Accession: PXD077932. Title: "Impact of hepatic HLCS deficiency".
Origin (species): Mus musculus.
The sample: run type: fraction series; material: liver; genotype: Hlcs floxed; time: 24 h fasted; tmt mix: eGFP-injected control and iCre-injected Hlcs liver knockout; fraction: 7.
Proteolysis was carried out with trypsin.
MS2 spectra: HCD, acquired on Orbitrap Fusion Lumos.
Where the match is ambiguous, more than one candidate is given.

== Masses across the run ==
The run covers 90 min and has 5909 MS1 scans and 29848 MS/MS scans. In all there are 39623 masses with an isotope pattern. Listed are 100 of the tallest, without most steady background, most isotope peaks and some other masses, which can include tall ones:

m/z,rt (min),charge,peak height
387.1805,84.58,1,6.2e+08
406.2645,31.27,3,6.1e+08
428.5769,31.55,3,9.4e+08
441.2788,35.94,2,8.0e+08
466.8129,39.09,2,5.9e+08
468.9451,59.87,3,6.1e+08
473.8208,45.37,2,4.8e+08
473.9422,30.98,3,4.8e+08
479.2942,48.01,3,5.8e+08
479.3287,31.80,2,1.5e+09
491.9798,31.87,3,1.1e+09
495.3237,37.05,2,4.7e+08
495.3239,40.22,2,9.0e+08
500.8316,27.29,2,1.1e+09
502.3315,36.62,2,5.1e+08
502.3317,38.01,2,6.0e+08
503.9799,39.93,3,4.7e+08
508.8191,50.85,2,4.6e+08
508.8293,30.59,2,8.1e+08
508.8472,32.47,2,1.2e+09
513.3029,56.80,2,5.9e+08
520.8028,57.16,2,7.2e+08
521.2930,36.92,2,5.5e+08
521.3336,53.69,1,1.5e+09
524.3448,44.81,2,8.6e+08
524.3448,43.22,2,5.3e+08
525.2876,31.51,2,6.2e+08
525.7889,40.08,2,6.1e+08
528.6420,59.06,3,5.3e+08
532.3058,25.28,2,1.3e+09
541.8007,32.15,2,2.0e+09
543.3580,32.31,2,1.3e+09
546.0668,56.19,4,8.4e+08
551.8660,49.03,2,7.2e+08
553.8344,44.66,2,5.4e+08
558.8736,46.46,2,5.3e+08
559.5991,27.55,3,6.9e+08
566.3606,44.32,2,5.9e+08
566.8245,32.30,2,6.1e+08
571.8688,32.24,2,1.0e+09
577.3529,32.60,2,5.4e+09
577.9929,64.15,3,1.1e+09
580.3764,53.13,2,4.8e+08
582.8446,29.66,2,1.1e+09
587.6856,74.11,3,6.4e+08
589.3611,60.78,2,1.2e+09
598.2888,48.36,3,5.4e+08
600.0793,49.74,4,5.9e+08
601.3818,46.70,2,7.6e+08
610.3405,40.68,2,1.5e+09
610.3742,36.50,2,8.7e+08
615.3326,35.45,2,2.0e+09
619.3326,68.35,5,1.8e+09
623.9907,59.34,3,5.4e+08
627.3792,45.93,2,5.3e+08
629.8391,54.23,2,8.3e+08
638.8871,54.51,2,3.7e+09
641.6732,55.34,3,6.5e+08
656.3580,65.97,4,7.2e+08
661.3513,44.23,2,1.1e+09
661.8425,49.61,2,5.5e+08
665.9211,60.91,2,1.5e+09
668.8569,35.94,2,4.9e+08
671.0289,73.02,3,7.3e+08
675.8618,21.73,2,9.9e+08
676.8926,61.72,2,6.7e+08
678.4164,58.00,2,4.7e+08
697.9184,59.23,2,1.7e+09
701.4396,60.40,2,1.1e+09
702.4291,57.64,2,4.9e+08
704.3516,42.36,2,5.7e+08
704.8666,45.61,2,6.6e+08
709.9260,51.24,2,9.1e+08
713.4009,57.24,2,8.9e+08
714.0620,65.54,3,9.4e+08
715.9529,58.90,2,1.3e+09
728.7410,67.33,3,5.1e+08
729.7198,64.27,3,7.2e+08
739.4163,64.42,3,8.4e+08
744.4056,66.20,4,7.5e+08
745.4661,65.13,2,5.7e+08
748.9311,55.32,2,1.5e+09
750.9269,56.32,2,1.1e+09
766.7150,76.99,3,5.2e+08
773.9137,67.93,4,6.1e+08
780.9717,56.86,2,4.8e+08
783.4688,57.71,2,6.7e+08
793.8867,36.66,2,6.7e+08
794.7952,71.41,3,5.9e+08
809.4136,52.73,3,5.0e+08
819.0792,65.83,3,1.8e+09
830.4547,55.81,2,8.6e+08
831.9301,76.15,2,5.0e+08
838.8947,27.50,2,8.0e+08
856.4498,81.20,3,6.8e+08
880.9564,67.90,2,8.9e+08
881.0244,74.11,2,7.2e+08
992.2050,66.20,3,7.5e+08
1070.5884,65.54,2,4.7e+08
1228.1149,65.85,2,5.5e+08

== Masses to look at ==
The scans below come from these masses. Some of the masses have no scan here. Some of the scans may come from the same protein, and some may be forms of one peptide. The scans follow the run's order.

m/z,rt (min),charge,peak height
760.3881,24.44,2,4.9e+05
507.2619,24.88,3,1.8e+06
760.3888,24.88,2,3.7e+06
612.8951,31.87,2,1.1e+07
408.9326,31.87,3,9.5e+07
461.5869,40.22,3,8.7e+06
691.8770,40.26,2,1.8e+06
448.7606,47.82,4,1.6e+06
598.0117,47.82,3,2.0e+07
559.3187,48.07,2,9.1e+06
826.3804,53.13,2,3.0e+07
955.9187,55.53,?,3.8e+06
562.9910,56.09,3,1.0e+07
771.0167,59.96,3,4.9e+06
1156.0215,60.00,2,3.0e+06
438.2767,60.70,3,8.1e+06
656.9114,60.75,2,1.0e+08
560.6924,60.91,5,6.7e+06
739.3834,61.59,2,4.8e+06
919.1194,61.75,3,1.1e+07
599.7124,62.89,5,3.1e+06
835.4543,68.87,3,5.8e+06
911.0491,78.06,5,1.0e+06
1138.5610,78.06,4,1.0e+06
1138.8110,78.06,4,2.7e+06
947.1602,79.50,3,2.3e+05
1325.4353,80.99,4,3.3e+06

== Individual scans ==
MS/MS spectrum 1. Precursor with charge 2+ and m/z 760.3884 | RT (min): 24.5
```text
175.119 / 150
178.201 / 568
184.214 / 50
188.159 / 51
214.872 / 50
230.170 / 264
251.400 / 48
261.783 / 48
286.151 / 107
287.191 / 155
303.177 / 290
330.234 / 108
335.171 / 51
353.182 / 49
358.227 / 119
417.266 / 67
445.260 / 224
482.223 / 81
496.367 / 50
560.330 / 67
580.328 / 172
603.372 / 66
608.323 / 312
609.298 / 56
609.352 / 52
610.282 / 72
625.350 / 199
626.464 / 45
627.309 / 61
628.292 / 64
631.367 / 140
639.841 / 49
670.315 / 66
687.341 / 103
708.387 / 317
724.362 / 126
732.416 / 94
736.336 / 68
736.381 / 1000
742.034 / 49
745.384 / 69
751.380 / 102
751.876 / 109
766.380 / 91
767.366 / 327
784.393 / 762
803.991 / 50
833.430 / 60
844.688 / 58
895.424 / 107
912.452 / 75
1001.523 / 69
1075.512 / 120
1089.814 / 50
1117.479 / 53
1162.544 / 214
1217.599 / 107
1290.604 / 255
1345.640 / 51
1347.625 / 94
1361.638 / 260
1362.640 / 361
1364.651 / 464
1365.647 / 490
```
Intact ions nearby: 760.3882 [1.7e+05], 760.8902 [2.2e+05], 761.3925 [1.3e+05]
Likeliest peptide: (+229.16)-GASYQPPASEQR - very high, 99%
Peak annotations: 175.119 y1; 230.170 intact tag; 286.151 y2-NH3; 287.191 b1; 303.177 y2; 330.234 a2; 335.171 y6-H2O²⁺; 353.182 int(PPAS); 358.227 b2; 417.266 a3; 445.260 b3; 482.223 int(PPASE); 580.328 a4; 608.323 b4; 610.282 int(PPASEQ); 670.315 y6-NH3; 687.341 y6; 708.387 a5; 736.381 b5; 751.380 p-H2O²⁺; 751.876 p-NH3²⁺; 766.380 y7-H2O; 767.366 y7-NH3; 784.393 y7; 833.430 b6; 895.424 y8-NH3; 912.452 y8; 1001.523 b8; 1075.512 y9; 1162.544 y10; 1217.599 b10

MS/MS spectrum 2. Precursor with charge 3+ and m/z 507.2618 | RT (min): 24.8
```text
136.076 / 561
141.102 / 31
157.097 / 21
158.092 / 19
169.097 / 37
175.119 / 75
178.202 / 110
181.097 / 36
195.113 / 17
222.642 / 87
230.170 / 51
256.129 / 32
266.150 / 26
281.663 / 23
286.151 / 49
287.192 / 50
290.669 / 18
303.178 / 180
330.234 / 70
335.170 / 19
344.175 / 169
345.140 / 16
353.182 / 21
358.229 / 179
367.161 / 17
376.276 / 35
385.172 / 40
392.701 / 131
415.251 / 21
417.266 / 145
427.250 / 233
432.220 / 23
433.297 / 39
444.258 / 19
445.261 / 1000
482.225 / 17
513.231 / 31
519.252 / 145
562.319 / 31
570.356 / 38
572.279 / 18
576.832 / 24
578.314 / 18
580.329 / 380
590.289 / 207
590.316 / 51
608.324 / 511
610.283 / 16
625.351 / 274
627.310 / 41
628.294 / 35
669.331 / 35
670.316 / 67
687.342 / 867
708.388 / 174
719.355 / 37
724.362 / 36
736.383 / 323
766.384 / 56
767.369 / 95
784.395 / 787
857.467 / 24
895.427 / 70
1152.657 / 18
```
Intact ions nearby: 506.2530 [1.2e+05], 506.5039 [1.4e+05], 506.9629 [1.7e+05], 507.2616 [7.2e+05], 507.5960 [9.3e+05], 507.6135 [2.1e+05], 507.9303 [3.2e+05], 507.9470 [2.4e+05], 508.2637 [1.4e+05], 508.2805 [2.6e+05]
Same neutral mass as scan 1, at another charge and at about the same time. The peaks in common include scan 1's b2, b3, b4, b5, y1, y2, y6 and y7.
Likeliest peptide: (+229.16)-GASYQPPASEQR - very high, 99%
Peak annotations: 136.076 imm. Y; 141.102 int(PA-CO); 158.092 y1-NH3; 169.097 int(PA); 175.119 y1; 195.113 int(PP); 230.170 intact tag; 256.129 int(PAS); 266.150 int(PPA); 286.151 y2-NH3; 287.192 b1; 303.178 y2; 330.234 a2; 335.170 y6-H2O²⁺; 344.175 y6²⁺; 345.140 int(SEQ); 353.182 int(PPAS); 358.229 b2; 385.172 int(PASE); 392.701 y7²⁺; 417.266 a3; 427.250 b3-H2O; 432.220 y3; 445.261 b3; 482.225 int(PPASE); 513.231 int(PASEQ); 519.252 y4; 572.279 y5-H2O; 580.329 a4; 590.289 y5; 590.316 b4-H2O; 608.324 b4; 610.283 int(PPASEQ); 669.331 y6-H2O; 670.316 y6-NH3; 687.342 y6; 708.388 a5; 719.355 b5-NH3; 736.383 b5; 766.384 y7-H2O; 767.369 y7-NH3; 784.395 y7; 895.427 y8-NH3

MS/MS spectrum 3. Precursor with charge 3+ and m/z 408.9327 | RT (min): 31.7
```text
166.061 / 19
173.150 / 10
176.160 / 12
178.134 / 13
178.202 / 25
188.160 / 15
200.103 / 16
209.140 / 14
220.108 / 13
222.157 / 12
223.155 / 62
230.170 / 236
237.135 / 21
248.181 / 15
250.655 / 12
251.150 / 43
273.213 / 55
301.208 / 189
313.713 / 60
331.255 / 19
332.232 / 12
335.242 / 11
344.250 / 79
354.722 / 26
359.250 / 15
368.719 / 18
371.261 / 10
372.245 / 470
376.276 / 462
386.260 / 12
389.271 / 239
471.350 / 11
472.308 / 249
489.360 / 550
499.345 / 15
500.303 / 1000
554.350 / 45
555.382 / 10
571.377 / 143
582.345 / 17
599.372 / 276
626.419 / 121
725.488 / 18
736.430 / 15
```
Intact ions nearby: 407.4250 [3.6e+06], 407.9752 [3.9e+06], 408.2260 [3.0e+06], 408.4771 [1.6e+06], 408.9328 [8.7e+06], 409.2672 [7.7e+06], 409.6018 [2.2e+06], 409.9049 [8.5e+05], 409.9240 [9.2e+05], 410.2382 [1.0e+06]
Likeliest peptide: (+229.16)-AAQVHLK(+229.16) - very high, 99%
Peak annotations: 200.103 int(AQ); 209.140 int(VH-CO); 223.155 int(HL-CO); 230.170 intact tag; 237.135 int(VH); 251.150 int(HL); 273.213 a1; 301.208 b1; 313.713 y3²⁺; 344.250 a2; 359.250 y1-NH3; 368.719 b5²⁺; 372.245 b2; 376.276 y1; 471.350 y2-H2O; 472.308 a3; 489.360 y2; 500.303 b3; 571.377 a4; 582.345 b4-NH3; 599.372 b4; 626.419 y3; 725.488 y4; 736.430 b5

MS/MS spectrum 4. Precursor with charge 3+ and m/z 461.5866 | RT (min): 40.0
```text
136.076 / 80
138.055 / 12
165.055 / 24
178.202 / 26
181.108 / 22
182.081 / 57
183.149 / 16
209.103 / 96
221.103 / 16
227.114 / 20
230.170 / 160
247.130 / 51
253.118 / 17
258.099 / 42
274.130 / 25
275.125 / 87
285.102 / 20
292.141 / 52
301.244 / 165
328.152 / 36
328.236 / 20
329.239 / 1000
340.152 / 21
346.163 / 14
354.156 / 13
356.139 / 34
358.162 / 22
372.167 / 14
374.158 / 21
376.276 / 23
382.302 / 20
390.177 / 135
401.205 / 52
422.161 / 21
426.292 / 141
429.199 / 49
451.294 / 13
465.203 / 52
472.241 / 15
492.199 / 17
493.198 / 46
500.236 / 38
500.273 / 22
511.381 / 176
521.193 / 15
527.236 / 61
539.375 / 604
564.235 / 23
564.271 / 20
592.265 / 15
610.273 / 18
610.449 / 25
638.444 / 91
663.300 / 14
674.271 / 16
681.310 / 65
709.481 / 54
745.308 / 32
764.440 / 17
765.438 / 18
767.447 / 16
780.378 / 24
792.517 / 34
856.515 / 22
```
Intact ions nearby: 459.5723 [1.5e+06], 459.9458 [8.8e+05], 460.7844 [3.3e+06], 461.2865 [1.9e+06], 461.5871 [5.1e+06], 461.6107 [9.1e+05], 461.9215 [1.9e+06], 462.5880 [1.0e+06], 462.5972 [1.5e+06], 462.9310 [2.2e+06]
Likeliest peptide: (+229.16)-VPLVAM(+15.99)HHAY - very high, 99%
Peak annotations: 136.076 imm. Y; 181.108 int(HA-CO); 182.081 y1; 209.103 int(HA); 230.170 intact tag; 247.130 int(HH-CO); 253.118 y2; 275.125 int(HH); 285.102 int(M(+15.99)H); 301.244 a1; 329.239 b1; 346.163 int(HHA); 356.139 int(AM(+15.99)H); 372.167 y3-H2O; 390.177 y3; 422.161 int(M(+15.99)HH); 426.292 b2; 493.198 int(AM(+15.99)HH); 511.381 a3; 527.236 y4; 539.375 b3; 610.273 y5-CH4SO; 610.449 a4; 638.444 b4; 674.271 y5; 681.310 y6-CH4SO; 709.481 b5; 745.308 y6; 780.378 y7-CH4SO; 792.517 b6-CH4SO; 856.515 b6

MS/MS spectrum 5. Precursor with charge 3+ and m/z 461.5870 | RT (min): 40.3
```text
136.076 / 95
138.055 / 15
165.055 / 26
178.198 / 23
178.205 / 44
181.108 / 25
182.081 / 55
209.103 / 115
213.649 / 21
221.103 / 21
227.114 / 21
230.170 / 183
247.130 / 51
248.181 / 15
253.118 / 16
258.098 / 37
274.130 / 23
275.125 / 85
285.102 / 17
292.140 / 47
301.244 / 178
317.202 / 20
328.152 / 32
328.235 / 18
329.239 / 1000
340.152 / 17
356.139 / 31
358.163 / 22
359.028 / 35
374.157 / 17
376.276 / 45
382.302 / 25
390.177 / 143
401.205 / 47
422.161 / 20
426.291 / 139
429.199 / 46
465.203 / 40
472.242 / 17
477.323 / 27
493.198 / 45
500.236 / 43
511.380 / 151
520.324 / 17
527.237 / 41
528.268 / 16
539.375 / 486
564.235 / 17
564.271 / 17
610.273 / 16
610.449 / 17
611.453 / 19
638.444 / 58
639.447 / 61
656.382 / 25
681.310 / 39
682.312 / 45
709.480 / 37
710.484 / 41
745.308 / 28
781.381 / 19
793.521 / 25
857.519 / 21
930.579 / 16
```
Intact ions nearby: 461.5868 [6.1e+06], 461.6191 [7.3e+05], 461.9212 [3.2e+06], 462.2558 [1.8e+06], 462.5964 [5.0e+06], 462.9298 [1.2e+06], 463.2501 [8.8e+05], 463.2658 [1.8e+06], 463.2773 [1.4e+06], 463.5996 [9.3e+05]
The same precursor as scan 4 and at about the same time. Recurring here: that scan's b3, b4, b5, y1, y2, y3, y4 and y6.
Likeliest peptide: (+229.16)-VPLVAM(+15.99)HHAY - very high, 99%
Peak annotations: 136.076 imm. Y; 181.108 int(HA-CO); 182.081 y1; 209.103 int(HA); 230.170 intact tag; 247.130 int(HH-CO); 253.118 y2; 275.125 int(HH); 285.102 int(M(+15.99)H); 301.244 a1; 329.239 b1; 356.139 int(AM(+15.99)H); 390.177 y3; 422.161 int(M(+15.99)HH); 426.291 b2; 493.198 int(AM(+15.99)HH); 511.380 a3; 527.237 y4; 539.375 b3; 610.273 y5-CH4SO; 610.449 a4; 638.444 b4; 681.310 y6-CH4SO; 709.480 b5; 745.308 y6

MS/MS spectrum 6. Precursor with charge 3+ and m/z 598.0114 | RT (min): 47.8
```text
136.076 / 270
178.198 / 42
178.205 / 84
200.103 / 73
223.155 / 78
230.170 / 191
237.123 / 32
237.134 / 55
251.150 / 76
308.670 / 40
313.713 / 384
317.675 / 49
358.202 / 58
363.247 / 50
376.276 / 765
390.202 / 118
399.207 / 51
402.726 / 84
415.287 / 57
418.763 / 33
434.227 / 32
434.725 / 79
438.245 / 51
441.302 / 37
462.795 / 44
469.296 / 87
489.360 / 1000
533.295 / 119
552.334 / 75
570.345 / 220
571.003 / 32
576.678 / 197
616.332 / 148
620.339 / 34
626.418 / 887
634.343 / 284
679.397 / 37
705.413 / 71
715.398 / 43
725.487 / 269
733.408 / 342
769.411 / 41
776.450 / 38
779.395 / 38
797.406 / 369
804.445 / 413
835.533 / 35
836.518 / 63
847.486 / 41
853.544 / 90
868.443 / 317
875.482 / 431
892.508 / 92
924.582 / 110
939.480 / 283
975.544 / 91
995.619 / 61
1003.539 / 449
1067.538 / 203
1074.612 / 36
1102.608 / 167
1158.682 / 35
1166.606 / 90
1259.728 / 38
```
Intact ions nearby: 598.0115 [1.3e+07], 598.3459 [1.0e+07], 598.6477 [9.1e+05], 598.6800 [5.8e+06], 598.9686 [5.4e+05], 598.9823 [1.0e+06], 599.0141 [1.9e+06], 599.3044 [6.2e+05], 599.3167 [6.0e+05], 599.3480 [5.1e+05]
Compared with scan 3, the neutral mass is about 567.24 Da heavier. Shared peaks include scan 3's y1, y2, y3, y3²⁺ and y4. Shifted by that mass: scan 3's b1 to 868.443 (b6 here), b2 to 939.480 (b7 here), b3 to 1067.538 (b8 here), b4 to 1166.606 (b9 here).
Likeliest peptide: (+229.16)-M(+15.99)GVTYAAQVHLK(+229.16) - very high, 99%
Peak annotations: 136.076 imm. Y; 200.103 int(AQ); 223.155 int(HL-CO); 230.170 intact tag; 237.134 int(VH); 251.150 int(HL); 313.713 y3²⁺; 363.247 y4²⁺; 376.276 y1; 418.763 y5-NH3²⁺; 434.227 b2; 462.795 y6²⁺; 469.296 b3-CH4SO; 489.360 y2; 533.295 b3; 570.345 b4-CH4SO; 576.678 p-CH4SO³⁺; 616.332 b4-H2O; 626.418 y3; 634.343 b4; 725.487 y4; 733.408 b5-CH4SO; 769.411 a5; 779.395 b5-H2O; 797.406 b5; 804.445 b6-CH4SO; 836.518 y5-NH3; 853.544 y5; 868.443 b6; 875.482 b7-CH4SO; 924.582 y6; 939.480 b7; 995.619 y7; 1003.539 b8-CH4SO; 1067.538 b8; 1102.608 b9-CH4SO; 1158.682 y8; 1166.606 b9; 1259.728 y9

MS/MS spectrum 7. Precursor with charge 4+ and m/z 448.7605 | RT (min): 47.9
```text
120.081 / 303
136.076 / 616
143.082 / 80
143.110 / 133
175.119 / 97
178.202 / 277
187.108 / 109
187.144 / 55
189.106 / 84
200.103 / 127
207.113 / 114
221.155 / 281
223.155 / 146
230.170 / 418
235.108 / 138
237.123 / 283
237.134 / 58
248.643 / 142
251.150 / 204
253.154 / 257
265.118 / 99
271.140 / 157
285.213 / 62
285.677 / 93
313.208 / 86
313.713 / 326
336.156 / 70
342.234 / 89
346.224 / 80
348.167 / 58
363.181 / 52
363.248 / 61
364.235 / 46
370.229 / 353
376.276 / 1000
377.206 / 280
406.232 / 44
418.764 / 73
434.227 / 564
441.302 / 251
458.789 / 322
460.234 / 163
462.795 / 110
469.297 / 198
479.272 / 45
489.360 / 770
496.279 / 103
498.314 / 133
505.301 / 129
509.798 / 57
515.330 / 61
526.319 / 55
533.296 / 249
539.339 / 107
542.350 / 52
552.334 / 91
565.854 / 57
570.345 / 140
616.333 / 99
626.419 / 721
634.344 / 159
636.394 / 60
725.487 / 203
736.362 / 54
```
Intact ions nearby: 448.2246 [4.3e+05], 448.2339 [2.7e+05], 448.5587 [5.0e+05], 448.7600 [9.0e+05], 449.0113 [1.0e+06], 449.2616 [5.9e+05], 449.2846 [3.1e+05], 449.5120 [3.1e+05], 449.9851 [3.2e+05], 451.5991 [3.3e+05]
The same neutral mass as scan 6, at another charge and at about the same time. Recurring here: that scan's b4, y1, y2, y3, y3²⁺, y4, y4²⁺ and y6²⁺.
Likeliest peptide: (+229.16)-M(+15.99)GVTYAAQVHLK(+229.16) - very high, 99%
Peak annotations: 136.076 imm. Y; 143.082 int(AA); 200.103 int(AQ); 207.113 int(YA-CO); 223.155 int(HL-CO); 230.170 intact tag; 235.108 int(YA); 237.123 int(TY-CO); 237.134 int(VH); 251.150 int(HL); 265.118 int(TY); 271.140 int(AAQ); 313.713 y3²⁺; 336.156 int(TYA); 363.248 y4²⁺; 370.229 b2-CH4SO; 376.276 y1; 377.206 b1; 406.232 a2; 418.764 y5-NH3²⁺; 434.227 b2; 462.795 y6²⁺; 469.297 b3-CH4SO; 489.360 y2; 498.314 y7²⁺; 505.301 a3; 533.296 b3; 570.345 b4-CH4SO; 616.333 b4-H2O; 626.419 y3; 634.344 b4; 725.487 y4

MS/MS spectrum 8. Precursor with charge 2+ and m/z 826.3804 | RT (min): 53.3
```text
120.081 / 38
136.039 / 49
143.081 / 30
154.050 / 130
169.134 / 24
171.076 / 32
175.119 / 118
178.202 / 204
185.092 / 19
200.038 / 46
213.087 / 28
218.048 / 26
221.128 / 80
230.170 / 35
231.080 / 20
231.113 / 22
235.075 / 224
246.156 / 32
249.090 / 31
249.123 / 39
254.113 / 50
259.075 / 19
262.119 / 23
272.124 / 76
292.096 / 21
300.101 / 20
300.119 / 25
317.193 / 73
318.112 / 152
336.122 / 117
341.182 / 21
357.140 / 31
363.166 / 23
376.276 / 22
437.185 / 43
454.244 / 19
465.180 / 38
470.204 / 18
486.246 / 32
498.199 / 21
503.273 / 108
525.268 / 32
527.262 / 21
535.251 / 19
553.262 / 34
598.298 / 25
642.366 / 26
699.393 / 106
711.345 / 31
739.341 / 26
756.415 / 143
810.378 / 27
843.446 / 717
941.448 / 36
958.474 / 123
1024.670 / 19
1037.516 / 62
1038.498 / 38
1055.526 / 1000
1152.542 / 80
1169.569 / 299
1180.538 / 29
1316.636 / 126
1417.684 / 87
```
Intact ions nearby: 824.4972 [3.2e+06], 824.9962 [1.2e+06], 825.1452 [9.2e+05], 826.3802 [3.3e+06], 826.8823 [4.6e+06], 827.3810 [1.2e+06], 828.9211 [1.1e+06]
Likeliest peptide: SM(+15.99)TFNPDSGPVWAAR - very high, 99%
Peak annotations: 120.081 imm. F; 143.081 int(AA); 171.076 b2-CH4SO; 175.119 y1; 185.092 int(PD-CO); 213.087 int(PD); 221.128 int(TF-CO); 231.080 int(M(+15.99)T-H2O); 231.113 int(TF-H2O); 235.075 b2; 246.156 y2; 249.090 int(M(+15.99)T); 249.123 int(TF); 262.119 int(FN); 272.124 b3-CH4SO; 300.119 int(PDS); 317.193 y3; 318.112 b3-H2O; 336.122 b3; 341.182 int(SGPV); 357.140 int(PDSG); 363.166 int(TFN); 454.244 int(PVWA); 465.180 b4-H2O; 486.246 y4-NH3; 503.273 y4; 553.262 int(PDSGPV); 699.393 y6; 756.415 y7; 843.446 y8; 941.448 y9-NH3; 958.474 y9; 1037.516 y10-H2O; 1038.498 y10-NH3; 1055.526 y10; 1152.542 y11-NH3; 1169.569 y11; 1316.636 y12; 1417.684 y13

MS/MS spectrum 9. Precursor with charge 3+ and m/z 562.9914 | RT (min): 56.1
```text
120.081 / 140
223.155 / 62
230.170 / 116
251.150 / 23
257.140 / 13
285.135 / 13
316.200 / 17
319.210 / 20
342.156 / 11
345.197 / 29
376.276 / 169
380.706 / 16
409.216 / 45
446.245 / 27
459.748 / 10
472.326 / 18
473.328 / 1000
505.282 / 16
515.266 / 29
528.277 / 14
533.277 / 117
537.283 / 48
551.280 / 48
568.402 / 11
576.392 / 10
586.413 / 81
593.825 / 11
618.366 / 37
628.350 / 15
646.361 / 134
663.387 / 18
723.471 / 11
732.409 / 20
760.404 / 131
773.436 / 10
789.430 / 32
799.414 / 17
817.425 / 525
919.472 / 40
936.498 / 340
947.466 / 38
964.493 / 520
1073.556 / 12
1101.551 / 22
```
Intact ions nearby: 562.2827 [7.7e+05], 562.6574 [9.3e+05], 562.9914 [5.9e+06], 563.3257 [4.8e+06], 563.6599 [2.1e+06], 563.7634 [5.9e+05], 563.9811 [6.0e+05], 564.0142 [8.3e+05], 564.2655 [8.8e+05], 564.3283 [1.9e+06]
Likeliest peptide: (+229.16)-DTSLNGFHIPK(+229.16) - very high, 99%
Peak annotations: 120.081 imm. F; 223.155 int(HI-CO); 230.170 intact tag; 251.150 int(HI); 257.140 int(FH-CO); 285.135 int(FH); 342.156 int(GFH); 345.197 b1; 376.276 y1; 446.245 b2; 473.328 y2; 505.282 a3; 515.266 b3-H2O; 533.277 b3; 551.280 b8²⁺; 568.402 y3-H2O; 586.413 y3; 618.366 a4; 628.350 b4-H2O; 646.361 b4; 723.471 y4; 732.409 a5; 760.404 b5; 789.430 a6; 799.414 b6-H2O; 817.425 b6; 936.498 a7; 947.466 b7-NH3; 964.493 b7; 1073.556 a8; 1101.551 b8

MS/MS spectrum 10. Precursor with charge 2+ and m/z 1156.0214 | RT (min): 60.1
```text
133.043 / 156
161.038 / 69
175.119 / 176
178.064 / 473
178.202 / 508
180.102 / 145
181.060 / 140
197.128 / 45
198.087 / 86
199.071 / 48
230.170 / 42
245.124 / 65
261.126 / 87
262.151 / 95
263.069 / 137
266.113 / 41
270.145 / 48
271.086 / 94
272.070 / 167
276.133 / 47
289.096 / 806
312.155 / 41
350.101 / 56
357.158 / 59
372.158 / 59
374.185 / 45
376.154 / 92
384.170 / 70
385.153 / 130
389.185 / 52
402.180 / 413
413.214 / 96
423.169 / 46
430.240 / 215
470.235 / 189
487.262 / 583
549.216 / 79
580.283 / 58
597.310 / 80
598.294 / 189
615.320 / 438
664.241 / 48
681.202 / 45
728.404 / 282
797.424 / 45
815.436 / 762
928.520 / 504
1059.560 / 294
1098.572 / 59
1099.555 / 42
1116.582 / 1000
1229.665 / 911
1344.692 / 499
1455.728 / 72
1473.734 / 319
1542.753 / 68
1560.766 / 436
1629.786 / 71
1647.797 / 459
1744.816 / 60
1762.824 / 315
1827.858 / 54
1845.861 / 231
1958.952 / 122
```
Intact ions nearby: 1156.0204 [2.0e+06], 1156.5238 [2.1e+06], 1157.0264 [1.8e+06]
Likeliest peptide: C(+57.02)QLM(+15.99)DSSEDLGMLSIQGPASR - very high, 99%
Peak annotations: 133.043 a1; 175.119 y1; 245.124 y2-NH3; 261.126 int(LM(+15.99)); 262.151 y2; 263.069 int(M(+15.99)D); 271.086 b2-H2O; 272.070 b2-NH3; 289.096 b2; 350.101 int(M(+15.99)DS); 374.185 a3; 376.154 int(LM(+15.99)D); 384.170 b3-H2O; 385.153 b3-NH3; 389.185 int(QLM(+15.99)); 402.180 b3; 413.214 y4-NH3; 430.240 y4; 470.235 y5-NH3; 487.262 y5; 549.216 b4; 597.310 y6-H2O; 598.294 y6-NH3; 615.320 y6; 664.241 b5; 728.404 y7; 797.424 y8-H2O; 815.436 y8; 928.520 y9; 1059.560 y10; 1098.572 y11-H2O; 1099.555 y11-NH3; 1116.582 y11; 1229.665 y12; 1344.692 y13; 1455.728 y14-H2O; 1473.734 y14; 1542.753 y15-H2O; 1560.766 y15; 1629.786 y16-H2O; 1647.797 y16; 1744.816 y17-H2O; 1762.824 y17; 1845.861 y18-CH4SO; 1958.952 y19-CH4SO

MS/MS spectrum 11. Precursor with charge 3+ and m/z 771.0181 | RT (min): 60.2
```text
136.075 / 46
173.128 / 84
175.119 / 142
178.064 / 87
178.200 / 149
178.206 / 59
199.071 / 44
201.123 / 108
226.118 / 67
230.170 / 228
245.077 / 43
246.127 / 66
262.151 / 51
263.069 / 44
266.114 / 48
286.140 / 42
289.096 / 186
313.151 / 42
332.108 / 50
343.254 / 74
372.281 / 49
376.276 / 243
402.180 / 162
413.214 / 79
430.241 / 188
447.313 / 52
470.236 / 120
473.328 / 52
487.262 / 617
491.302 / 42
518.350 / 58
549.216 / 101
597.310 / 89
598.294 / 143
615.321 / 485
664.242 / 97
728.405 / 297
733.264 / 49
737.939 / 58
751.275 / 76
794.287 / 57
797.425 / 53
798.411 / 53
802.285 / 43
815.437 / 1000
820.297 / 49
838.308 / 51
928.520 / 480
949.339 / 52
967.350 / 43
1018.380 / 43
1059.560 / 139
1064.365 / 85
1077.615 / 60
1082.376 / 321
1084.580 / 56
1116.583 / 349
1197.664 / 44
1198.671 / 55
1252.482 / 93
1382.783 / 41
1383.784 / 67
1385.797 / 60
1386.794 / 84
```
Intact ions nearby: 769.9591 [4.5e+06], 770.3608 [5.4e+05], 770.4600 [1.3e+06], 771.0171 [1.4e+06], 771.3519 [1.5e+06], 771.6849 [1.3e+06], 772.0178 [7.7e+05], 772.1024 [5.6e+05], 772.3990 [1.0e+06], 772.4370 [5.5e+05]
The same neutral mass as scan 10, at another charge and at about the same time. Shared peaks include that scan's y4, y5, y6, y7, y8, y9, y10 and y11.
Likeliest peptide: C(+57.02)QLM(+15.99)DSSEDLGMLSIQGPASR - very high, 99%
Peak annotations: 173.128 int(LS-CO); 175.119 y1; 201.123 int(LS); 226.118 int(GPA); 245.077 int(ED); 262.151 y2; 263.069 int(M(+15.99)D); 286.140 int(DLG); 289.096 b2; 313.151 int(GPAS); 332.108 int(SED); 402.180 b3; 413.214 y4-NH3; 430.241 y4; 470.236 y5-NH3; 487.262 y5; 549.216 b4; 597.310 y6-H2O; 598.294 y6-NH3; 615.321 y6; 664.242 b5; 728.405 y7; 733.264 b6-H2O; 751.275 b6; 797.425 y8-H2O; 798.411 y8-NH3; 815.437 y8; 820.297 b7-H2O; 838.308 b7; 928.520 y9; 949.339 b8-H2O; 967.350 b8; 1018.380 b9-CH4SO; 1059.560 y10; 1064.365 b9-H2O; 1082.376 b9; 1116.583 y11; 1252.482 b11

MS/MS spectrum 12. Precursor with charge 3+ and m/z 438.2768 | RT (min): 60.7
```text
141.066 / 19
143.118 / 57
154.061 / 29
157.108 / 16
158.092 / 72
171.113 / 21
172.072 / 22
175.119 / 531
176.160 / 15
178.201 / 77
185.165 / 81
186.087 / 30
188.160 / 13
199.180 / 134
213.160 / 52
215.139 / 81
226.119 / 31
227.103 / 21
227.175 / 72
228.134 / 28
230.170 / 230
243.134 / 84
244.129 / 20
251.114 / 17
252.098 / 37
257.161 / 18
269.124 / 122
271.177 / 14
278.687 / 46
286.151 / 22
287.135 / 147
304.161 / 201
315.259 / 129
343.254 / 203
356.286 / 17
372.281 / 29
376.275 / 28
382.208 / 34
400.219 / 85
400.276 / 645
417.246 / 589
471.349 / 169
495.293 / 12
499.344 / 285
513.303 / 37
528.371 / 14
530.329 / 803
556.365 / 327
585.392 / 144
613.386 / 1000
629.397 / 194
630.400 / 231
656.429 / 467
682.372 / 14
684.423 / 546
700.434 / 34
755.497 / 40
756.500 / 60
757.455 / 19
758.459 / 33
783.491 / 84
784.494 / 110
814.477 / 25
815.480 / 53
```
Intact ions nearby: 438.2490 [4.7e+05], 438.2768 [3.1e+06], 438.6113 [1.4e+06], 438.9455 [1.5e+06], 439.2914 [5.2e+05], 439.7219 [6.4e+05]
Likeliest peptide: (+229.16)-LGVGGAVLLER - very high, 99%
Peak annotations: 143.118 int(AV-CO); 157.108 y1-H2O; 158.092 y1-NH3; 171.113 int(AV); 175.119 y1; 185.165 int(VL-CO); 186.087 int(GGA); 199.180 int(LL-CO); 213.160 int(VL); 215.139 int(LE-CO); 227.175 int(LL); 228.134 int(GAV); 230.170 intact tag; 243.134 int(LE); 286.151 y2-H2O; 287.135 y2-NH3; 304.161 y2; 315.259 a1; 343.254 b1; 372.281 a2; 400.219 y3-NH3; 400.276 b2; 417.246 y3; 471.349 a3; 499.344 b3; 513.303 y4-NH3; 528.371 a4; 530.329 y4; 556.365 b4; 585.392 a5; 613.386 b5; 629.397 y5; 656.429 a6; 684.423 b6; 700.434 y6; 755.497 a7; 757.455 y7; 783.491 b7; 814.477 y8

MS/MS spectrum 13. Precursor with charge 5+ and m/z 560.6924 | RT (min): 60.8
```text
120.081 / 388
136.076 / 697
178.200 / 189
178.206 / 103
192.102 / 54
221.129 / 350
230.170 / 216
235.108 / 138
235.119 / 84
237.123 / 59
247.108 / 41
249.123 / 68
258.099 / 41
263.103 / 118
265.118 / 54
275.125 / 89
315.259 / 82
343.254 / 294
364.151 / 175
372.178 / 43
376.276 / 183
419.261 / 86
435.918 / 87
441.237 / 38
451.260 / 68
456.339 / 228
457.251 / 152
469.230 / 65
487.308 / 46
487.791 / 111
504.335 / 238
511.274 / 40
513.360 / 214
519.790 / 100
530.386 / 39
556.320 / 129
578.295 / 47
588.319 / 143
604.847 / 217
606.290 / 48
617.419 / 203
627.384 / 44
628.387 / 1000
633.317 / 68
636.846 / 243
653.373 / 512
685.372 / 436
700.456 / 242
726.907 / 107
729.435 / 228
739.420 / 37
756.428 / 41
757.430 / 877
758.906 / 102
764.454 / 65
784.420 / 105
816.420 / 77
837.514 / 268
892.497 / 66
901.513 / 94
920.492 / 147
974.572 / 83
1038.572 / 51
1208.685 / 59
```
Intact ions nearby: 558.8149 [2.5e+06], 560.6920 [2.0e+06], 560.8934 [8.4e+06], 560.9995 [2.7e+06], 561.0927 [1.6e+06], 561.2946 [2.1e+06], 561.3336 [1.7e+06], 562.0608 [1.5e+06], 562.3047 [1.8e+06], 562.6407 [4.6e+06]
Likeliest peptide: (+229.16)-LLGDEYTFDFPPHHHM(+15.99)IQK(+229.16) - very high, 99%
Peak annotations: 120.081 imm. F; 136.076 imm. Y; 221.129 int(TF-CO); 230.170 intact tag; 235.108 int(FD-CO); 235.119 int(PH); 237.123 int(YT-CO); 247.108 int(YT-H2O); 249.123 int(TF); 263.103 int(FD); 265.118 int(YT); 275.125 int(HH); 315.259 a1; 343.254 b1; 364.151 int(TFD); 372.178 int(PHH); 376.276 y1; 419.261 y5-CH4SO²⁺; 451.260 y5²⁺; 456.339 b2; 457.251 y9³⁺; 469.230 int(PPHH); 487.308 y2-NH3; 487.791 y6-CH4SO²⁺; 504.335 y2; 511.274 y6-NH3²⁺; 513.360 b3; 519.790 y6²⁺; 556.320 y7-CH4SO²⁺; 588.319 y7²⁺; 604.847 y8-CH4SO²⁺; 606.290 int(PPHHH); 617.419 y3; 628.387 b4; 636.846 y8²⁺; 653.373 y9-CH4SO²⁺; 685.372 y9²⁺; 700.456 y4-CH4SO; 726.907 y10-CH4SO²⁺; 729.435 a5; 739.420 b5-H2O; 757.430 b5; 758.906 y10²⁺; 764.454 y4; 784.420 y11-CH4SO²⁺; 816.420 y11²⁺; 837.514 y5-CH4SO; 892.497 a6; 901.513 y5; 920.492 b6; 974.572 y6-CH4SO; 1038.572 y6; 1208.685 y8-CH4SO

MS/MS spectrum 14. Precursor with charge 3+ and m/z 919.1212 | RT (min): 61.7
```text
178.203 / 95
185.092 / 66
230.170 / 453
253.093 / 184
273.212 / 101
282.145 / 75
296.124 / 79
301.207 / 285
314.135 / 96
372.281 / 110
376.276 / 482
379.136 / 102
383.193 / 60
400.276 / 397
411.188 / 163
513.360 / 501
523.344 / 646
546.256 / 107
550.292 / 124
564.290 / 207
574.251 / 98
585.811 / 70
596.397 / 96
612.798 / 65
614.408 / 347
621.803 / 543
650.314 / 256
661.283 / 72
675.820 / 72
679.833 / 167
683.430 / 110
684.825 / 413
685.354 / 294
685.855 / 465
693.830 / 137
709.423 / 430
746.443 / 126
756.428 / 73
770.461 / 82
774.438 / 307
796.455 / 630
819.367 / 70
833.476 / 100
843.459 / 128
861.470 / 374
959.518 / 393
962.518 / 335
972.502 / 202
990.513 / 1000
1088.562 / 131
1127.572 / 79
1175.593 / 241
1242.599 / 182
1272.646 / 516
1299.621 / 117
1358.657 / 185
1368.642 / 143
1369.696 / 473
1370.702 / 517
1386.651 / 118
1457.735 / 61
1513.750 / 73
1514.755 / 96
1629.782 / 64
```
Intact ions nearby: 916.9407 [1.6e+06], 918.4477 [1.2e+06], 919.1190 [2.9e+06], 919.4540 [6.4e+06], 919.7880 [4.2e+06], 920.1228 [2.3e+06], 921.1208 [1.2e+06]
Likeliest peptide: (+229.16)-AVLTC(+57.02)SEHDGSPPSEYSWFK(+229.16) - very high, 99%
Peak annotations: 185.092 int(SP); 230.170 intact tag; 253.093 int(HD); 273.212 a1; 282.145 int(SPP); 296.124 int(PSE-H2O); 301.207 b1; 314.135 int(PSE); 372.281 a2; 376.276 y1; 400.276 b2; 411.188 int(PPSE); 513.360 b3; 523.344 y2; 564.290 b8²⁺; 574.251 int(PPSEY); 596.397 b4-H2O; 612.798 b9-H2O²⁺; 614.408 b4; 621.803 b9²⁺; 650.314 b10²⁺; 661.283 int(PPSEYS); 684.825 b11-H2O²⁺; 685.354 y9²⁺; 685.855 y9²⁺ 13C; 693.830 b11²⁺; 709.423 y3; 746.443 a5; 756.428 b5-H2O; 774.438 b5; 796.455 y4; 833.476 a6; 843.459 b6-H2O; 861.470 b6; 959.518 y5; 962.518 a7; 972.502 b7-H2O; 990.513 b7; 1088.562 y6; 1127.572 b8; 1175.593 y7; 1242.599 b9; 1272.646 y8; 1299.621 b10; 1358.657 a11; 1368.642 b11-H2O; 1369.696 y9; 1370.702 y9 13C; 1386.651 b11; 1513.750 y11; 1514.755 y11 13C

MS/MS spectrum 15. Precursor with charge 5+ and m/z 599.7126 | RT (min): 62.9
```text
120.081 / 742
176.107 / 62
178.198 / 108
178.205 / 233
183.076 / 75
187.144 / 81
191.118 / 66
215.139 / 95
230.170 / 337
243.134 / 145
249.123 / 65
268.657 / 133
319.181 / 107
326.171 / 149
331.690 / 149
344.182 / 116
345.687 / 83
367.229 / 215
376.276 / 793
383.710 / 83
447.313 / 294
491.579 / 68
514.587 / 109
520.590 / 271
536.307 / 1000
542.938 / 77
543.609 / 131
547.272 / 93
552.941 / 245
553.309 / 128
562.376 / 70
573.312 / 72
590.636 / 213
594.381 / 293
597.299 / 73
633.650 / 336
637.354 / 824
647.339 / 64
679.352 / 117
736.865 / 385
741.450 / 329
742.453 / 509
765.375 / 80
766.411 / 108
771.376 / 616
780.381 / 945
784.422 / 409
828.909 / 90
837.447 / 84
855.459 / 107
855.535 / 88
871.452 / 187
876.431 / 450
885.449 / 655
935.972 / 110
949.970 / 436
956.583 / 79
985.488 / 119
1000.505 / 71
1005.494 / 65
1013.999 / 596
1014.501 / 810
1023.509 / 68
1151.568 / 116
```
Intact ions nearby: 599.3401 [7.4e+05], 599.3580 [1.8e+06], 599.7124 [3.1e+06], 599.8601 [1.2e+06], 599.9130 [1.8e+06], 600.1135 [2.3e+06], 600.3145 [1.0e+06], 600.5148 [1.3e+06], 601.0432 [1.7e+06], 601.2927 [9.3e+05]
Likeliest peptide: (+229.16)-HWHADLRPDDSPLEAGLAFTC(+57.02)K(+229.16) - very high, 99%
Peak annotations: 120.081 imm. F; 215.139 int(LE-CO); 230.170 intact tag; 243.134 int(LE); 249.123 int(FT); 268.657 y2²⁺; 319.181 y3²⁺; 345.687 b3²⁺; 367.229 b1; 376.276 y1; 383.710 y4-H2O²⁺; 491.579 b10³⁺; 520.590 b11³⁺; 536.307 y2; 552.941 b12³⁺; 553.309 b2; 573.312 b7²⁺; 590.636 b13³⁺; 633.650 b14³⁺; 637.354 y3; 679.352 b9²⁺; 736.865 b10²⁺; 766.411 y4-H2O; 771.376 b11-H2O²⁺; 780.381 b11²⁺; 784.422 y4; 828.909 b12²⁺; 837.447 y5-H2O; 855.459 y5; 876.431 b5; 885.449 b13²⁺; 949.970 b14²⁺; 985.488 b15²⁺; 1005.494 b16-NH3²⁺; 1013.999 b16²⁺; 1014.501 b16²⁺ 13C

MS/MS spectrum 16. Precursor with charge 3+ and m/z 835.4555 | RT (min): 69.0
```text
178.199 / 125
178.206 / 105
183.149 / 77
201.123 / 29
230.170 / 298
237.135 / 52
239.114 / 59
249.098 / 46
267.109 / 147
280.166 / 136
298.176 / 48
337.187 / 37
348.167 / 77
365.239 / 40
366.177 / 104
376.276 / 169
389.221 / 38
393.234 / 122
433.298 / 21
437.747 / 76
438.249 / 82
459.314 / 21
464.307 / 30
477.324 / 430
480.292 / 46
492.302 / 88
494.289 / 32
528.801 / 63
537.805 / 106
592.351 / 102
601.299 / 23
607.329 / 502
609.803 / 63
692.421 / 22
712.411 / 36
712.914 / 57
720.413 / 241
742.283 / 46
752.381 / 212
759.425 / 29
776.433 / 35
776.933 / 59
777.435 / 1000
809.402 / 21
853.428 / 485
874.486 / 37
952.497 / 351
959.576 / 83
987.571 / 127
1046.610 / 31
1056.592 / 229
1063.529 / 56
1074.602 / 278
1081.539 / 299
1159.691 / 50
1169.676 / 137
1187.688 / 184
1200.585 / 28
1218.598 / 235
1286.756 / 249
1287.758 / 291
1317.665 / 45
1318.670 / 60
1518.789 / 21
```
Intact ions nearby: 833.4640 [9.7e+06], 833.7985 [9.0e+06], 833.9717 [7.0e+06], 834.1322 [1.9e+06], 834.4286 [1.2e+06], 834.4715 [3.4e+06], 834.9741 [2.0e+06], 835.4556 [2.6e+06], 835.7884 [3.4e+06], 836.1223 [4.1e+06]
Likeliest peptide: (+229.16)-YVDLGPISLVHEVTC(+57.02)DTK(+229.16) - very high, 99%
Peak annotations: 201.123 int(IS); 230.170 intact tag; 237.135 int(VH); 239.114 int(HE-CO); 249.098 int(HE-H2O); 267.109 int(HE); 280.166 int(PIS-H2O); 298.176 int(PIS); 348.167 int(VHE-H2O); 365.239 a1; 366.177 int(VHE); 376.276 y1; 393.234 b1; 459.314 y2-H2O; 464.307 a2; 477.324 y2; 492.302 b2; 592.351 y3; 607.329 b3; 609.803 y8²⁺; 692.421 a4; 712.411 b11²⁺; 712.914 b11²⁺ 13C; 720.413 b4; 752.381 y4; 759.425 b5-H2O; 776.933 b12²⁺; 777.435 b5; 853.428 y5; 874.486 b6; 952.497 y6; 959.576 a7; 987.571 b7; 1046.610 a8; 1056.592 b8-H2O; 1063.529 y7-H2O; 1074.602 b8; 1081.539 y7; 1159.691 a9; 1169.676 b9-H2O; 1187.688 b9; 1200.585 y8-H2O; 1218.598 y8; 1286.756 b10; 1287.758 b10 13C; 1317.665 y9; 1318.670 y9 13C

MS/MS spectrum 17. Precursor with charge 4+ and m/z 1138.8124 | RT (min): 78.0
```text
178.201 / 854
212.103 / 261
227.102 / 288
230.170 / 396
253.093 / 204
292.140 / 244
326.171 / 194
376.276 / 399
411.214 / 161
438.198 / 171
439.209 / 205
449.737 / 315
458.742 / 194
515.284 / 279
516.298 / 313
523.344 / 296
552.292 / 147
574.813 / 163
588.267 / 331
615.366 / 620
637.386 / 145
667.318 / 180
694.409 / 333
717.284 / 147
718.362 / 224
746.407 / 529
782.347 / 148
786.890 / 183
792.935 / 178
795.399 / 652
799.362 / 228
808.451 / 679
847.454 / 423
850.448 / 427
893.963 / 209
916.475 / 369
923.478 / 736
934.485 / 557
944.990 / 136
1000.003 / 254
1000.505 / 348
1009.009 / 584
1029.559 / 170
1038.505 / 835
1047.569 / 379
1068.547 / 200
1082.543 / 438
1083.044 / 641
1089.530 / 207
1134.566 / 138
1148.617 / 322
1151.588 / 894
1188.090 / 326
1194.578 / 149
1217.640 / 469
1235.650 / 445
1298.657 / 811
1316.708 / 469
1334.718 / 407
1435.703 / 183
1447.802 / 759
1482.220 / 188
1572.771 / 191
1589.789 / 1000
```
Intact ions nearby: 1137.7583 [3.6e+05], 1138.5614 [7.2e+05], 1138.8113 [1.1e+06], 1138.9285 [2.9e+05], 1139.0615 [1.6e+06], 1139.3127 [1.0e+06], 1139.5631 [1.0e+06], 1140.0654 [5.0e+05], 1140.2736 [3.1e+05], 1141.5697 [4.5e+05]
Likeliest peptide: (+229.16)-GTQVMTSLTSVLHDSTEFPNPEVFDPGHFLDDNGNFK(+229.16) selected as M+1 - very high, 99%
Peak annotations: 212.103 int(PN); 227.102 int(PE); 230.170 intact tag; 253.093 int(HD); 292.140 int(PGH); 326.171 int(PEV); 376.276 y1; 438.198 int(PNPE); 439.209 int(PGHF); 516.298 b3; 523.344 y2; 552.292 int(PGHFL); 588.267 int(PEVFD); 615.366 b4; 637.386 y3; 667.318 int(PGHFLD); 694.409 y4; 718.362 y10²⁺; 746.407 b5; 786.890 y12-NH3²⁺; 792.935 b13²⁺; 795.399 y12²⁺; 808.451 y5; 847.454 b6; 850.448 b14²⁺; 893.963 b15²⁺; 916.475 b7-H2O; 923.478 y6; 934.485 b7; 1000.003 b17-H2O²⁺; 1000.505 b17-H2O²⁺ 13C; 1009.009 b17²⁺; 1029.559 b8-H2O; 1038.505 y7; 1047.569 b8; 1082.543 b18²⁺; 1083.044 b18²⁺ 13C; 1134.566 y8-NH3; 1148.617 b9; 1151.588 y8; 1188.090 b20²⁺; 1194.578 y19²⁺; 1217.640 b10-H2O; 1235.650 b10; 1298.657 y9; 1316.708 b11-H2O; 1334.718 b11; 1447.802 b12; 1572.771 y12-NH3; 1589.789 y12

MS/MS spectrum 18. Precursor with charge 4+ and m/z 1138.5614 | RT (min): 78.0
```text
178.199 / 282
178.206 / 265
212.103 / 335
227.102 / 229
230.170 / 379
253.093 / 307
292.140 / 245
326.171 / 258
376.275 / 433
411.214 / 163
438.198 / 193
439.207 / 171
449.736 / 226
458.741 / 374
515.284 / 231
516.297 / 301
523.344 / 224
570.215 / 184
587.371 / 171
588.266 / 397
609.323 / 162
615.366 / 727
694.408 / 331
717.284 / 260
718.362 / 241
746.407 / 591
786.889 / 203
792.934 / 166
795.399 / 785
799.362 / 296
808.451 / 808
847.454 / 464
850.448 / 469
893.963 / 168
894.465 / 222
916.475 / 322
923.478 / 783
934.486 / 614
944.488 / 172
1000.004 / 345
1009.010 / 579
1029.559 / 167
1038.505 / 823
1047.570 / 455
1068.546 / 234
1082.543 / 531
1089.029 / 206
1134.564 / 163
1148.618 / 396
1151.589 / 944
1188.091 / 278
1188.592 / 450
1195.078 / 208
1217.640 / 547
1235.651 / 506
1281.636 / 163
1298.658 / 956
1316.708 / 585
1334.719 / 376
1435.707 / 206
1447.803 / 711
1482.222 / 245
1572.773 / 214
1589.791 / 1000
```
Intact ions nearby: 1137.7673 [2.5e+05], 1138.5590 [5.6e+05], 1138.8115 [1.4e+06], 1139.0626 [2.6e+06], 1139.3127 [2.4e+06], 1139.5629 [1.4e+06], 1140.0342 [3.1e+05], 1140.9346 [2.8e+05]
Likeliest peptide: (+229.16)-GTQVMTSLTSVLHDSTEFPNPEVFDPGHFLDDNGNFK(+229.16) - very high, 99%
Peak annotations: 212.103 int(PN); 227.102 int(PE); 230.170 intact tag; 253.093 int(HD); 292.140 int(PGH); 326.171 int(PEV); 376.275 y1; 438.198 int(PNPE); 439.207 int(PGHF); 516.297 b3; 523.344 y2; 587.371 a4; 588.266 int(PEVFD); 615.366 b4; 694.408 y4; 718.362 y10²⁺; 746.407 b5; 786.889 y12-NH3²⁺; 792.934 b13²⁺; 795.399 y12²⁺; 808.451 y5; 847.454 b6; 850.448 b14²⁺; 893.963 b15²⁺; 894.465 b15²⁺ 13C; 916.475 b7-H2O; 923.478 y6; 934.486 b7; 944.488 b16²⁺; 1000.004 b17-H2O²⁺; 1009.010 b17²⁺; 1029.559 b8-H2O; 1038.505 y7; 1047.570 b8; 1082.543 b18²⁺; 1089.029 y17²⁺; 1134.564 y8-NH3; 1148.618 b9; 1151.589 y8; 1188.091 b20²⁺; 1188.592 b20²⁺ 13C; 1217.640 b10-H2O; 1235.651 b10; 1281.636 y9-NH3; 1298.658 y9; 1316.708 b11-H2O; 1334.719 b11; 1435.707 y10; 1447.803 b12; 1572.773 y12-NH3; 1589.791 y12

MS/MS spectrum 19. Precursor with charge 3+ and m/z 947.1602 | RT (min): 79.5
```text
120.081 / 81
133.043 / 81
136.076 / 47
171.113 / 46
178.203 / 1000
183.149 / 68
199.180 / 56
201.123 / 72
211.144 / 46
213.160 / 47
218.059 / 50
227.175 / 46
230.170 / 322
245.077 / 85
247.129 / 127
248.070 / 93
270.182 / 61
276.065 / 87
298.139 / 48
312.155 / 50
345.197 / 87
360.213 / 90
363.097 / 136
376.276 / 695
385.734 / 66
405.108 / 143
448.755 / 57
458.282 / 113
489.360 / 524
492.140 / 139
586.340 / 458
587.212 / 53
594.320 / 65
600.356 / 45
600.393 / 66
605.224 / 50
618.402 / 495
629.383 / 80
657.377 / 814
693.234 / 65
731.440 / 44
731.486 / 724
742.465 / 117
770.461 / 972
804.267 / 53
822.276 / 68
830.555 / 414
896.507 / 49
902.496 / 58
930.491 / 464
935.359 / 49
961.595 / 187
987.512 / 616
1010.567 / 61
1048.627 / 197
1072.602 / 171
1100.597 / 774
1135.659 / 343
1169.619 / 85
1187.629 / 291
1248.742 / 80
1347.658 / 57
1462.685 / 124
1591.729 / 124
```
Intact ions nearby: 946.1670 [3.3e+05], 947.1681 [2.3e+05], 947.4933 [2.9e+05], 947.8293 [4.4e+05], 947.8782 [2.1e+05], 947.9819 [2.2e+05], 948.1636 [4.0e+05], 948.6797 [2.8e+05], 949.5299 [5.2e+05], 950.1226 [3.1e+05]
Likeliest peptide: (+229.16)-DLQAIC(+57.02)GLSC(+57.02)DELSSMVLELK(+229.16) - very high, 99%
Peak annotations: 133.043 imm. C(cam); 171.113 int(GL); 201.123 int(LS); 213.160 int(VL); 218.059 int(C(+57.02)G); 230.170 intact tag; 245.077 int(DE); 248.070 int(SC(+57.02)); 276.065 int(C(+57.02)D); 345.197 b1; 363.097 int(SC(+57.02)D); 376.276 y1; 405.108 int(C(+57.02)DE); 458.282 b2; 489.360 y2; 492.140 int(SC(+57.02)DE); 586.340 b3; 600.393 y3-H2O; 618.402 y3; 629.383 a4; 657.377 b4; 731.486 y4; 742.465 a5; 770.461 b5; 830.555 y5; 902.496 a6; 930.491 b6; 961.595 y6; 987.512 b7; 1048.627 y7; 1072.602 a8; 1100.597 b8; 1135.659 y8; 1169.619 b9-H2O; 1187.629 b9; 1248.742 y9; 1347.658 b10; 1462.685 b11; 1591.729 b12

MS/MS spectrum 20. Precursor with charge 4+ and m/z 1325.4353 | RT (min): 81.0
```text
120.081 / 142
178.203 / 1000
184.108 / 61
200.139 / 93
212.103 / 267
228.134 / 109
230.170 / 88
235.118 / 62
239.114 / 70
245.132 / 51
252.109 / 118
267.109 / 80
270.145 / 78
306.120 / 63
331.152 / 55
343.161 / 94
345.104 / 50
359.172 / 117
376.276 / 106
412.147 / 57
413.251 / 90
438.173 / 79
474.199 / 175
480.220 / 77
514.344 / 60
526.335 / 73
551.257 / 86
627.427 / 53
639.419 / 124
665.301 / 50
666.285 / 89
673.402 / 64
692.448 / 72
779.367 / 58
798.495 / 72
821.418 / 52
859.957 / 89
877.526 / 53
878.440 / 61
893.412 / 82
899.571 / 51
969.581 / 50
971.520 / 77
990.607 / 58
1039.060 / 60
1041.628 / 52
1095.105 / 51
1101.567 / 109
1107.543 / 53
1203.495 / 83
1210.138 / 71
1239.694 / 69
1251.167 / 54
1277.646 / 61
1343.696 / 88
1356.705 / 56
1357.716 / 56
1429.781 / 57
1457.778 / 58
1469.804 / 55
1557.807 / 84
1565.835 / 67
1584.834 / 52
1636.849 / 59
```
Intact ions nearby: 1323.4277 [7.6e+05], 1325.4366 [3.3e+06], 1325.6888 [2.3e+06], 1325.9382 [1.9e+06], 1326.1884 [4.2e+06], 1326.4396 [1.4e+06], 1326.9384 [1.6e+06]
Likeliest peptide: unknown

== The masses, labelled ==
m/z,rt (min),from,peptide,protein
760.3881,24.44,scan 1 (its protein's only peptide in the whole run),(+229.16)-GASYQPPASEQR,Cd5l (rests on one peptide)
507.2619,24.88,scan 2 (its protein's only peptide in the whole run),(+229.16)-GASYQPPASEQR,Cd5l (rests on one peptide)
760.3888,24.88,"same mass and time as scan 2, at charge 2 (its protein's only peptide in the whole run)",(+229.16)-GASYQPPASEQR,Cd5l (rests on one peptide)
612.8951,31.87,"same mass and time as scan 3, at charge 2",(+229.16)-AAQVHLK(+229.16),Sardh
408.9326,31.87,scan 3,(+229.16)-AAQVHLK(+229.16),Sardh
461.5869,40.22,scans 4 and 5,(+229.16)-VPLVAM(+15.99)HHAY,Sardh
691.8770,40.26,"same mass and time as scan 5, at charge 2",(+229.16)-VPLVAM(+15.99)HHAY,Sardh
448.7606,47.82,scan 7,(+229.16)-M(+15.99)GVTYAAQVHLK(+229.16),Sardh
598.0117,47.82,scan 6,(+229.16)-M(+15.99)GVTYAAQVHLK(+229.16),Sardh
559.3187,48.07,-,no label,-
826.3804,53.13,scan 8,SM(+15.99)TFNPDSGPVWAAR,Cyp1a2 (or a close relative)
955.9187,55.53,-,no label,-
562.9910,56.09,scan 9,(+229.16)-DTSLNGFHIPK(+229.16),Cyp1a2
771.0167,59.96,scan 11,C(+57.02)QLM(+15.99)DSSEDLGMLSIQGPASR,Sardh
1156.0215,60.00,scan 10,C(+57.02)QLM(+15.99)DSSEDLGMLSIQGPASR,Sardh
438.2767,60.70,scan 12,(+229.16)-LGVGGAVLLER,Sardh
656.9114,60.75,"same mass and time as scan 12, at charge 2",(+229.16)-LGVGGAVLLER,Sardh
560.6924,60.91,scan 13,(+229.16)-LLGDEYTFDFPPHHHM(+15.99)IQK(+229.16),Sardh
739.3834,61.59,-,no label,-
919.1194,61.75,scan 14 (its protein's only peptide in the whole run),(+229.16)-AVLTC(+57.02)SEHDGSPPSEYSWFK(+229.16),F11r (rests on one peptide)
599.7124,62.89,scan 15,(+229.16)-HWHADLRPDDSPLEAGLAFTC(+57.02)K(+229.16),Sardh
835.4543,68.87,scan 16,(+229.16)-YVDLGPISLVHEVTC(+57.02)DTK(+229.16),Cyp2c67
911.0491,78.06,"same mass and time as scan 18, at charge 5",(+229.16)-GTQVMTSLTSVLHDSTEFPNPEVFDPGHFLDDNGNFK(+229.16),Cyp2c67
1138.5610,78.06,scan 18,(+229.16)-GTQVMTSLTSVLHDSTEFPNPEVFDPGHFLDDNGNFK(+229.16),Cyp2c67
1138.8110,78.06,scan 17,(+229.16)-GTQVMTSLTSVLHDSTEFPNPEVFDPGHFLDDNGNFK(+229.16) selected as M+1,Cyp2c67
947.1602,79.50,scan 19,(+229.16)-DLQAIC(+57.02)GLSC(+57.02)DELSSMVLELK(+229.16),Thbs1
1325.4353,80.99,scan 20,no label,-

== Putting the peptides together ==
- Scans 3, 4, 5, 6, 7, 10, 11, 12, 13 and 15: 7 peptides of Sarcosine dehydrogenase, mitochondrial (Sardh, Q99LB7). These scans cover residues 89-99, 287-296, 542-560, 672-692, 780-801 and 894-905 of its 919 residues.
- Scans 8 and 9: 2 peptides of Cytochrome P450 1A2 (Cyp1a2, P00186). These scans cover residues 121-135 and 391-401 of its 513 residues. 1 of the peptides could also come from a close relative.
- Scans 16, 17 and 18: 2 peptides of Cytochrome P450, family 2, subfamily c, polypeptide 67 (Cyp2c67, Q569X9). These scans cover residues 358-375 and 384-420 of its 491 residues.